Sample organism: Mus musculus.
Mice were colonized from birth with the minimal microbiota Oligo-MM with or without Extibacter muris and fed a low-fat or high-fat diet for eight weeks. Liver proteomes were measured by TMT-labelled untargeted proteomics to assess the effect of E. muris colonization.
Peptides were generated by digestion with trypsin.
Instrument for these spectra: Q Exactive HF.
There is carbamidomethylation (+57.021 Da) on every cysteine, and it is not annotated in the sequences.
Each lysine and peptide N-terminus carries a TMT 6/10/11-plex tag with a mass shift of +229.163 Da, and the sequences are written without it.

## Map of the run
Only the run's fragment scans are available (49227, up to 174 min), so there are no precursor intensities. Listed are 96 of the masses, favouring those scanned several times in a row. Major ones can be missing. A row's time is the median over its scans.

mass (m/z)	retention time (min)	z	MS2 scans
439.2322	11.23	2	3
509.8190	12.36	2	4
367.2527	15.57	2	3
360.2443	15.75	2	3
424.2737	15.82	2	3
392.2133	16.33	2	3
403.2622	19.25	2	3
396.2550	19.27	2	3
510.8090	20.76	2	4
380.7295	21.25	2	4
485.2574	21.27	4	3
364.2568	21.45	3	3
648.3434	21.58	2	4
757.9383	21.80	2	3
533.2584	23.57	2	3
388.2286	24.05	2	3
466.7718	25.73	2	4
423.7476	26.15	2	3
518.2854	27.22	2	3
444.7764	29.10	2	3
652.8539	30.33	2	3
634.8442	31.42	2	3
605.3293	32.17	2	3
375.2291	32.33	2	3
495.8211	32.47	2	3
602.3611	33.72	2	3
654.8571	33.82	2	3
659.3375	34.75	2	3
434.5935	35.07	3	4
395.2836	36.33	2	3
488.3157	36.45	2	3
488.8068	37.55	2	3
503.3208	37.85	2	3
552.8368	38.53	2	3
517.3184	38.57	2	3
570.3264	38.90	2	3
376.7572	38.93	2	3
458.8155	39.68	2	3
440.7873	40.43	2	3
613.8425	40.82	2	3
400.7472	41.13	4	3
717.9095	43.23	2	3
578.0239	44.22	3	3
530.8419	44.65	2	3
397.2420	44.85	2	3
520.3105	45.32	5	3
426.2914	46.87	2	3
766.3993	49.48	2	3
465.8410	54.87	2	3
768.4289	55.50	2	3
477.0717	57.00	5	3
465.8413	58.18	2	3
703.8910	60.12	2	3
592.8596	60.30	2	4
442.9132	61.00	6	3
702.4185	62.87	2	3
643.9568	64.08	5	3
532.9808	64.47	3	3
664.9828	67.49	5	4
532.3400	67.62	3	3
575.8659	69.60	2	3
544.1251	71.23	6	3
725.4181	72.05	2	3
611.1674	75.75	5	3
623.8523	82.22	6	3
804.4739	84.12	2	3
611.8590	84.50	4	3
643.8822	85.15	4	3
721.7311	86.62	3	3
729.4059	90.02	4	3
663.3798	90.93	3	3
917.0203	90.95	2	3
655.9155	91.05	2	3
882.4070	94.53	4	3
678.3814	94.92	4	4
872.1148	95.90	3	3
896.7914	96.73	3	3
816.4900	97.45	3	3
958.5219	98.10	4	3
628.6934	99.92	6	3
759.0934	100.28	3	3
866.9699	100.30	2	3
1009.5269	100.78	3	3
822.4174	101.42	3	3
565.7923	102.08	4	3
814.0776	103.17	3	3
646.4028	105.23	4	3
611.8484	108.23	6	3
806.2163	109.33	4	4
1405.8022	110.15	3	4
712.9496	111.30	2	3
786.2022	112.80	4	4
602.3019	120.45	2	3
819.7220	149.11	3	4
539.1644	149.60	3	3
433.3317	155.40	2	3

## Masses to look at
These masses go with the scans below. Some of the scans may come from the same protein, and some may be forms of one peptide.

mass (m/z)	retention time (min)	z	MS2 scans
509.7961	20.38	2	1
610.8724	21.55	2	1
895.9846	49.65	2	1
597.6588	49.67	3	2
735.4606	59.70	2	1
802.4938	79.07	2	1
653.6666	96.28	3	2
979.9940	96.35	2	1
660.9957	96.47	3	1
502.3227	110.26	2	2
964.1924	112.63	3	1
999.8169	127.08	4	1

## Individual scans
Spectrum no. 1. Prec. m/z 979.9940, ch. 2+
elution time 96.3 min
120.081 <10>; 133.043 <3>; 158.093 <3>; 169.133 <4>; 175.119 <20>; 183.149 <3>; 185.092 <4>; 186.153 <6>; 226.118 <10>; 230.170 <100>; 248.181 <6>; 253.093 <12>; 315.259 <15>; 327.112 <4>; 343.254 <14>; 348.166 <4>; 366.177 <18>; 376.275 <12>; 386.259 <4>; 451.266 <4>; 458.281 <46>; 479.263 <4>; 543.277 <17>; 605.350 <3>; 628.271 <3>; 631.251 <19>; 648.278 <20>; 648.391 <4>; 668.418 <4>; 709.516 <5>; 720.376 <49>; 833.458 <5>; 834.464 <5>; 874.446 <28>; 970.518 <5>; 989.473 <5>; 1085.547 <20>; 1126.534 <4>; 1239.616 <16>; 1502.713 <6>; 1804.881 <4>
Annotated peaks: 175.119 y1 +R, 648.278 y5, 874.446 y7 +LI, 989.473 y8 +D, 1126.534 y9 +H, 1239.616 y10 +L, 343.254 b1 +I, 458.281 b2 +D, 605.350 b3 +F, 720.376 b4 +D, 833.458 b5 +L, 970.518 b6 +H, 1085.547 b7 +D, 543.277 b7++, 158.093 y1-NH3, 631.251 y5-NH3, 315.259 a1, 185.092 PS internal, 253.093 HD internal, 366.177 DLH internal, 479.263 LHDL internal, 120.081 immonium F, 133.043 immonium C(cam), 230.170 tag ion, 834.464 b5 isotope
Proposed peptide: IDFDLHDLIPSCER - 99%
Source protein: Peroxisomal coenzyme A diphosphatase NUDT7 (Nudt7, Q99P30)

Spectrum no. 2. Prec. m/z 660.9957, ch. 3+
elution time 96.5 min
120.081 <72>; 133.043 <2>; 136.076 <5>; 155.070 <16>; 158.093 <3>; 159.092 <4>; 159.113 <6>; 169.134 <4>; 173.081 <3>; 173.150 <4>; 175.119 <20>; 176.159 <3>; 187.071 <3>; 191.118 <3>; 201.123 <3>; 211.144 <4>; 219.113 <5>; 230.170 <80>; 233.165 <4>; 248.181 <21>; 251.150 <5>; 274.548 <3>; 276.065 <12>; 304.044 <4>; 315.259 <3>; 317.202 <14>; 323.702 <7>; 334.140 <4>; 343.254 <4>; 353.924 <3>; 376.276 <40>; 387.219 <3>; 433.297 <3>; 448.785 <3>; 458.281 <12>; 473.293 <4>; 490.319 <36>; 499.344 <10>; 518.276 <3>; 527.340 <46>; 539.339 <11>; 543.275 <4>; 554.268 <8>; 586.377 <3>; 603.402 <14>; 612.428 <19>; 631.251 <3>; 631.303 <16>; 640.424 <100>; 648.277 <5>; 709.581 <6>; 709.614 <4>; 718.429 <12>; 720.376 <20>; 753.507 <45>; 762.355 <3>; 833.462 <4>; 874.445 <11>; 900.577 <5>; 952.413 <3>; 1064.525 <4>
Relative to scan 1, the neutral mass is about 21.99 Da heavier. Recurring here: scan 1's b1, b2, b4, b5, y1, y5 and y7. Moved by the same mass, divided by the ion's charge: that scan's b7++ to 554.268.
Annotated peaks: 175.119 y1 +R, 648.277 y5, 874.445 y7 +LI, 631.303 y10++ +LHD[Cation:Na], 762.355 y12++ +FD, 343.254 b1 +I, 458.281 b2 +D, 720.376 b4 +FD, 833.462 b5 +L, 554.268 b7++ +HD[Cation:Na], 158.093 y1-NH3, 631.251 y5-NH3, 315.259 a1, 120.081 immonium F, 133.043 immonium C(cam), 230.170 tag ion
Proposed peptide: IDFDLHDLIPSCER + a sodium ion in place of a proton (+21.982 Da) (site open) - 90%
Source protein: Peroxisomal coenzyme A diphosphatase NUDT7 (Nudt7, Q99P30)

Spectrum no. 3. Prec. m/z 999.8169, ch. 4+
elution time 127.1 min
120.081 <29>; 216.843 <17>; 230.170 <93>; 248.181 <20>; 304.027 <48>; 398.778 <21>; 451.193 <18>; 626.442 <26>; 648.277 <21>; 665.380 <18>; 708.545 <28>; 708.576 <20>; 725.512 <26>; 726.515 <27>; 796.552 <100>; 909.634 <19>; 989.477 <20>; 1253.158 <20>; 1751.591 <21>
Annotated peaks: 648.277 y5, 989.477 y8 +DLI, 626.442 b4, 725.512 b5 +V, 796.552 b6 +A, 909.634 b7 +L, 120.081 immonium F, 230.170 tag ion, 726.515 b5 isotope
Proposed peptide: LAVLVALIILEQSPAFKIDFDLHDLIPSCER picked at isotope +2 - 55% / LAVLVALIILEQ[Deamidated]SPAFKIDFDLHDLIPSCER picked at isotope +1 - 5%
Deamidation and a 13C precursor both add about 1 Da.
Source protein: Peroxisomal coenzyme A diphosphatase NUDT7 (Nudt7, Q99P30), if the peptide is right

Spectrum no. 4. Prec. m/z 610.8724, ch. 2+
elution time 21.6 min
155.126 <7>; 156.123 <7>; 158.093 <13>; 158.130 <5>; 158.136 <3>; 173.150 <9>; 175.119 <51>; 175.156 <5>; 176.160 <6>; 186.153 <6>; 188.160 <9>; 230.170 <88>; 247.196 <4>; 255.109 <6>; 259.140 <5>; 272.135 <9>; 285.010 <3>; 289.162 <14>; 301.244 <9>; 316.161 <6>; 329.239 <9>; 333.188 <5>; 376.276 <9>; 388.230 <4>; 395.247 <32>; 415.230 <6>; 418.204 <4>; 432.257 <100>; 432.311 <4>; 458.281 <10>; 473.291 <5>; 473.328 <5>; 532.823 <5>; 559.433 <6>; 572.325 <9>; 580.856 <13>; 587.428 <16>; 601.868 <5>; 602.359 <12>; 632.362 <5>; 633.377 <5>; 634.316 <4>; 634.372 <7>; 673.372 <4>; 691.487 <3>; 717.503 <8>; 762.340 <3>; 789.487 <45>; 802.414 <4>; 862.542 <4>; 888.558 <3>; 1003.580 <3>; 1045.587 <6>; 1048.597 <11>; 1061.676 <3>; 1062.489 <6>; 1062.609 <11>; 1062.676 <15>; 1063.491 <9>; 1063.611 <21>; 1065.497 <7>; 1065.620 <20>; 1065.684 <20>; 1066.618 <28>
Annotated peaks: 175.119 y1 +R, 333.188 y3 +GT, 432.257 y4 +V, 634.316 y6 +SD, 587.428 b1 +K, 789.487 b3 +SD, 888.558 b4 +V, 473.291 b5++ +G, 158.093 y1-NH3, 259.140 y2-NH3, 316.161 y3-NH3, 415.230 y4-NH3, 559.433 a1, 601.868 precursor-H2O++, 602.359 precursor-NH3++, 230.170 tag ion
Proposed peptide: KSDVGTR - 99%
Source protein: Peroxisomal coenzyme A diphosphatase NUDT7 (Nudt7, Q99P30)
Apparently also in the isolation window: VENTEENR [z=2] - 289.162 y2, 418.204 y3, 458.281 b2, 572.325 b3, 673.372 b4, 762.340 y6, 802.414 b5

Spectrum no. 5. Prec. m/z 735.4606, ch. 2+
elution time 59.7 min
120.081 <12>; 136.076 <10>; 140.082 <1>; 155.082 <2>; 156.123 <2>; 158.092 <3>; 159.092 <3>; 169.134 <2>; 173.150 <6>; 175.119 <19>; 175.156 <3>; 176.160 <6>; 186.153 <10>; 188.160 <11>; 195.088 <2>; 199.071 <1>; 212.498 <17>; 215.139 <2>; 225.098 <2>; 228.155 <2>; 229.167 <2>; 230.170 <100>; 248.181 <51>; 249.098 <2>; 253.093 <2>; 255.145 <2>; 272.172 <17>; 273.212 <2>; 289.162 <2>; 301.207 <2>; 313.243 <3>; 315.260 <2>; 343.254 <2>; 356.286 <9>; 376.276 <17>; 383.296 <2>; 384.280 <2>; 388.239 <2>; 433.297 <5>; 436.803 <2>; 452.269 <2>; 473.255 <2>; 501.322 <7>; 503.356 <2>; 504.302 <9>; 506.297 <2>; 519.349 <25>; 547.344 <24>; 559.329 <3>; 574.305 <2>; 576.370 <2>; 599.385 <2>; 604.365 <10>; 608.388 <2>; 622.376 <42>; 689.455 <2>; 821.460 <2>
Annotated peaks: nothing assigned
Proposed peptide: no peptide assigned

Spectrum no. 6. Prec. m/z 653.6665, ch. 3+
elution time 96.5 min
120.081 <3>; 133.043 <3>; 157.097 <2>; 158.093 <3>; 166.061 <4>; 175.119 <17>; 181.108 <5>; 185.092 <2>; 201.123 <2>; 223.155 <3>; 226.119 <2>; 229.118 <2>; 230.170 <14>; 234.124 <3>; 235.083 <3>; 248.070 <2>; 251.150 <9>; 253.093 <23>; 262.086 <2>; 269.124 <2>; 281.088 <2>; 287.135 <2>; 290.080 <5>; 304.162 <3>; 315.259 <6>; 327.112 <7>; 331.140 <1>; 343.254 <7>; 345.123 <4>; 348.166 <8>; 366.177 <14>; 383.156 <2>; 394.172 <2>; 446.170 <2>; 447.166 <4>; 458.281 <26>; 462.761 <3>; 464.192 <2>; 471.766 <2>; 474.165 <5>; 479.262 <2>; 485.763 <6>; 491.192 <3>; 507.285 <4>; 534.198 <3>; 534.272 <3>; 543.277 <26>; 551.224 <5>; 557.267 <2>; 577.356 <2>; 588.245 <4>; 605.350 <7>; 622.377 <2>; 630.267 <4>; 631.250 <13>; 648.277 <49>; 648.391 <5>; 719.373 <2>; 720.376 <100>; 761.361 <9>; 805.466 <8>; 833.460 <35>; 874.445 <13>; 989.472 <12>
Same neutral mass as scan 1, at another charge and at about the same time. Shared peaks include scan 1's b3, b4, b5, b7++, y1, y5, y7 and y8.
Annotated peaks: 175.119 y1 +R, 304.162 y2 +E, 464.192 y3 +C, 551.224 y4 +S, 648.277 y5 +P, 761.361 y6 +I, 874.445 y7 +L, 989.472 y8 +D, 343.254 b1 +I, 458.281 b2 +D, 605.350 b3 +F, 720.376 b4 +D, 833.460 b5 +L, 485.763 b6++ +H, 543.277 b7++ +D, 158.093 y1-NH3, 287.135 y2-NH3, 447.166 y3-NH3, 534.198 y4-NH3, 630.267 y5-H2O, 631.250 y5-NH3, 534.272 b7-H2O++, 315.259 a1, 577.356 a3, 805.466 a5, 157.097 PS-CO internal, 185.092 PS internal, 201.123 DL-CO internal, 223.155 LH-CO internal, 229.118 DL internal, 248.070 SC internal, 251.150 LH internal, 253.093 HD internal, 262.086 CE-CO internal, 290.080 CE internal, 327.112 PSC-H2O internal, 345.123 PSC internal, 366.177 DLH internal, 474.165 PSCE internal, 479.262 LHDL internal, 120.081 immonium F, 133.043 immonium C(cam), 230.170 tag ion
Proposed peptide: IDFDLHDLIPSCER - 99%
Source protein: Peroxisomal coenzyme A diphosphatase NUDT7 (Nudt7, Q99P30)

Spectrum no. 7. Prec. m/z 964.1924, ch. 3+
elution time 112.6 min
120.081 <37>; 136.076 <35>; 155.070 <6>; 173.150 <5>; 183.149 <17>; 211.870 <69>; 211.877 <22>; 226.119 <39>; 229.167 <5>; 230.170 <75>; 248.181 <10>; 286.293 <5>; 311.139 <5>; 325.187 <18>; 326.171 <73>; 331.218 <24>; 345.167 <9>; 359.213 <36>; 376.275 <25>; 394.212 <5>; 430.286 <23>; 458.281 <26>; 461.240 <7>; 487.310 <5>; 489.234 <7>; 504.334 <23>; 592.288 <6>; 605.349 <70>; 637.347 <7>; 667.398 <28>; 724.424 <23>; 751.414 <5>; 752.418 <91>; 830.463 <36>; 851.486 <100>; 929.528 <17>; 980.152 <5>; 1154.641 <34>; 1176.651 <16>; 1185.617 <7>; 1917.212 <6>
Annotated peaks: 376.275 y1 +K, 504.334 y2 +Q, 667.398 y3 +Y, 830.463 y4 +Y, 929.528 y5 +V, 1154.641 y7 +PQ, 359.213 b1 +E, 458.281 b2 +V, 605.349 b3 +F, 752.418 b4 +F, 851.486 b5 +V, 1176.651 b8 +PLD, 487.310 y2-NH3, 331.218 a1, 430.286 a2, 724.424 a4, 226.119 PQ internal, 311.139 YF internal, 325.187 PQV internal, 326.171 PLD internal, 394.212 VFF internal, 489.234 PLDY internal, 120.081 immonium F, 136.076 immonium Y, 230.170 tag ion
Proposed peptide: EVFFVPLDYFLHPQVYYQK - 99%
Source protein: Peroxisomal coenzyme A diphosphatase NUDT7 (Nudt7, Q99P30)

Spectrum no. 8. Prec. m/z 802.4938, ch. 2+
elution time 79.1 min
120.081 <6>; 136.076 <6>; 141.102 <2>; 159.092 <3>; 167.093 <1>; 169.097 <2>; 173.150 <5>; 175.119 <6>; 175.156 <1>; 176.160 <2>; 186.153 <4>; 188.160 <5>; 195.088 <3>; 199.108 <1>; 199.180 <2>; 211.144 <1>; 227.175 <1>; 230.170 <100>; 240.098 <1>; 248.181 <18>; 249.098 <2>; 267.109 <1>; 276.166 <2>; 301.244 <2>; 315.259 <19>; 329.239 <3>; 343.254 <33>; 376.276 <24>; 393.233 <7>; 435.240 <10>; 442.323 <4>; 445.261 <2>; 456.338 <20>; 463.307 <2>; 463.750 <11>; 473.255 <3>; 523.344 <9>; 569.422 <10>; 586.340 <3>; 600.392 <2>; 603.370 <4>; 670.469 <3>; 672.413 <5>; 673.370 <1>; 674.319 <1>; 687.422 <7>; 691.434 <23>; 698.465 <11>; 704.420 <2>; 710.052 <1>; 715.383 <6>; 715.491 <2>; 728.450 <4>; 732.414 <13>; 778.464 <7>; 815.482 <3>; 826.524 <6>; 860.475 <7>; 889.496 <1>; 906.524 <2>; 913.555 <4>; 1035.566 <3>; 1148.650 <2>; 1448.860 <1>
Annotated peaks: 376.276 y1 +K, 523.344 y2 +F, 691.434 y4 +PA, 778.464 y5 +S, 906.524 y6 +Q, 1035.566 y7 +E, 1148.650 y8 +L, 343.254 b1 +I, 456.338 b2 +I, 569.422 b3 +L, 698.465 b4 +E, 826.524 b5 +Q, 913.555 b6 +S, 889.496 y6-NH3, 315.259 a1, 670.469 a4, 120.081 immonium F, 230.170 tag ion
Proposed peptide: IILEQSPAFK - 99%
Source protein: Peroxisomal coenzyme A diphosphatase NUDT7 (Nudt7, Q99P30)

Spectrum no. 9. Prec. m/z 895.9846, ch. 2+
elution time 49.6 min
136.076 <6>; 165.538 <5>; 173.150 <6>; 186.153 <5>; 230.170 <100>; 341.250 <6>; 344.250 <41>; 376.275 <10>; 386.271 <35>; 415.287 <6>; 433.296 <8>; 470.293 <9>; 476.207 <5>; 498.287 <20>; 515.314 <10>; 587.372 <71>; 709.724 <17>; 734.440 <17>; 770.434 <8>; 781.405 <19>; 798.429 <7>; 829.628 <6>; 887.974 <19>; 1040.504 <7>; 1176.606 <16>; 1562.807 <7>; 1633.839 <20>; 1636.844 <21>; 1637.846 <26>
Annotated peaks: 376.275 y1 +K, 433.296 y2 +G, 587.372 y4 +PG, 734.440 y5 +F, 386.271 b1 +R, 515.314 b2 +E, 798.429 b5 +PGE, 415.287 y2-H2O, 498.287 b2-NH3, 781.405 b5-NH3, 1040.504 b7-NH3, 770.434 a5, 230.170 tag ion
Proposed peptide: REPGEVCFPGGK - 99%
Source protein: Peroxisomal coenzyme A diphosphatase NUDT7 (Nudt7, Q99P30)

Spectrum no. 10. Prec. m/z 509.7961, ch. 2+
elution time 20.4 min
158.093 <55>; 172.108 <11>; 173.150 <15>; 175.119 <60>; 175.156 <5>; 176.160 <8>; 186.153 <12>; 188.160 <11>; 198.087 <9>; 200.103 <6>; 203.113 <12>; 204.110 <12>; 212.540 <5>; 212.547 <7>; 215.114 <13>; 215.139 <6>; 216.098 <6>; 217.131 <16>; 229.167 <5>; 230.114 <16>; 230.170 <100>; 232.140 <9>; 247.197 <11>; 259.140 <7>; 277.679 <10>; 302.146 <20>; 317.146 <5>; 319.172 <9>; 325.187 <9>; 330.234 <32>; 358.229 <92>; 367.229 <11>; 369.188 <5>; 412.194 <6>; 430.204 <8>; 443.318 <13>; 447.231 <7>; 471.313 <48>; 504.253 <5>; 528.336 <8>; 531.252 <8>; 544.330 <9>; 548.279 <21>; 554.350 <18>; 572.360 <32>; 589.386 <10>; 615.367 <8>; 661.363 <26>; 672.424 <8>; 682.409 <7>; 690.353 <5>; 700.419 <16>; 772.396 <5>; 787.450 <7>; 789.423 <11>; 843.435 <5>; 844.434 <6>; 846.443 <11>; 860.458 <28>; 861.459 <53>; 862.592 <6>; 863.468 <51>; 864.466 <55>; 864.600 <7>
Annotated peaks: 175.119 y1 +R, 232.140 y2 +G, 319.172 y3 +S, 447.231 y4 +Q, 548.279 y5 +T, 661.363 y6 +I, 358.229 b1 +Q, 471.313 b2 +I, 572.360 b3 +T, 700.419 b4 +Q, 787.450 b5 +S, 158.093 y1-NH3, 215.114 y2-NH3, 302.146 y3-NH3, 430.204 y4-NH3, 531.252 y5-NH3, 554.350 b3-H2O, 682.409 b4-H2O, 330.234 a1, 443.318 a2, 672.424 a4, 198.087 QS-H2O internal, 215.139 IT internal, 216.098 QS internal, 230.114 TQ internal, 317.146 TQS internal, 230.170 tag ion
Proposed peptide: QITQSGR - 99%
Source protein: Peroxisomal coenzyme A diphosphatase NUDT7 (Nudt7, Q99P30)

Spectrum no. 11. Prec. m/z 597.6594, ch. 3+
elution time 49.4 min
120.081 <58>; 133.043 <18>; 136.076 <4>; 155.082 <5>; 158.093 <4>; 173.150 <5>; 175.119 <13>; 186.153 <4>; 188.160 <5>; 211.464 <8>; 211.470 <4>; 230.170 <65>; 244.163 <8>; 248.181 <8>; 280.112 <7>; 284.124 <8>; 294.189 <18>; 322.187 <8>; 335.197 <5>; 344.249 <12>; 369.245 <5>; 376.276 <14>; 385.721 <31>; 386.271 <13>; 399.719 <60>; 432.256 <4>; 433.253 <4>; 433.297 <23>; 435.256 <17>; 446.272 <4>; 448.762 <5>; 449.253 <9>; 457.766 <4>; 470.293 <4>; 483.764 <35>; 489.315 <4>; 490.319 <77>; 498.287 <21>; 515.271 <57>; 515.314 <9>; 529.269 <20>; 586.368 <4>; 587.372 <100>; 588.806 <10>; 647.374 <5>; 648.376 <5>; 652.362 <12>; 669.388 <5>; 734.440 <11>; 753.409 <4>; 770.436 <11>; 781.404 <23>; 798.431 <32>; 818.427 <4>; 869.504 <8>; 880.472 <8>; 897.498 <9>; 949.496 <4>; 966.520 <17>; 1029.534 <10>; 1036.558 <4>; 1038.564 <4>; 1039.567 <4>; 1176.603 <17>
The same neutral mass as scan 9, at another charge and at about the same time. The peaks in common include that scan's b1, b2, b5, y1, y2, y4 and y5.
Annotated peaks: 376.276 y1 +K, 433.297 y2 +G, 490.319 y3 +G, 587.372 y4 +P, 294.189 y4++, 734.440 y5 +F, 386.271 b1 +R, 515.314 b2 +E, 669.388 b4 +PG, 335.197 b4++, 798.431 b5 +E, 399.719 b5++, 897.498 b6 +V, 449.253 b6++, 529.269 b7++ +C, 498.287 b2-NH3, 652.362 b4-NH3, 781.404 b5-NH3, 880.472 b6-NH3, 770.436 a5, 869.504 a6, 155.082 PG internal, 284.124 EPG internal, 120.081 immonium F, 133.043 immonium C(cam), 230.170 tag ion
Proposed peptide: REPGEVCFPGGK - 99%
Source protein: Peroxisomal coenzyme A diphosphatase NUDT7 (Nudt7, Q99P30)

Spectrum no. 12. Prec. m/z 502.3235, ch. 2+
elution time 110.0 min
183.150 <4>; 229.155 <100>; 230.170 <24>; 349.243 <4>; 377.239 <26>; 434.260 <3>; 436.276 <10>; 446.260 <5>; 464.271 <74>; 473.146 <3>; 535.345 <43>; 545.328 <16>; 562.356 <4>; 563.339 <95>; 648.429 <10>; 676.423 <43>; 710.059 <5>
Annotated peaks: 229.155 y2 +PL, 377.239 b1 +F, 464.271 b2 +S, 563.339 b3 +V, 676.423 b4 +L, 446.260 b2-H2O, 545.328 b3-H2O, 349.243 a1, 436.276 a2, 535.345 a3, 648.429 a4, 230.170 tag ion
Proposed peptide: FSVLVPL - 98%
Source protein: Peroxisomal coenzyme A diphosphatase NUDT7 (Nudt7, Q99P30)

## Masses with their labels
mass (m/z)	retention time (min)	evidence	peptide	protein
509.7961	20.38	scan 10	QITQSGR	Nudt7
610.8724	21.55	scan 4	KSDVGTR	Nudt7
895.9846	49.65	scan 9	REPGEVCFPGGK	Nudt7
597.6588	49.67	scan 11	REPGEVCFPGGK	Nudt7
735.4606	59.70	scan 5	unknown	-
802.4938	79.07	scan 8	IILEQSPAFK	Nudt7
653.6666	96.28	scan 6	IDFDLHDLIPSCER	Nudt7
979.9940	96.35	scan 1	IDFDLHDLIPSCER	Nudt7
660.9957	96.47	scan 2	IDFDLHDLIPSCER + a sodium ion in place of a proton (+21.982 Da) (site open)	Nudt7
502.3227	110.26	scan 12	FSVLVPL	Nudt7
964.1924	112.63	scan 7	EVFFVPLDYFLHPQVYYQK	Nudt7
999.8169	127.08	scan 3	LAVLVALIILEQSPAFKIDFDLHDLIPSCER picked at isotope +2 (uncertain)	Nudt7, if the peptide is right

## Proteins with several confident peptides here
- Scans 1, 2, 4, 6, 7, 8, 9, 10, 11 and 12: 7 peptides of Peroxisomal coenzyme A diphosphatase NUDT7 (Nudt7, Q99P30). These scans cover residues 25-31, 40-46, 66-77, 143-168 and 202-225 of its 236 residues. Scan 3 may belong here too.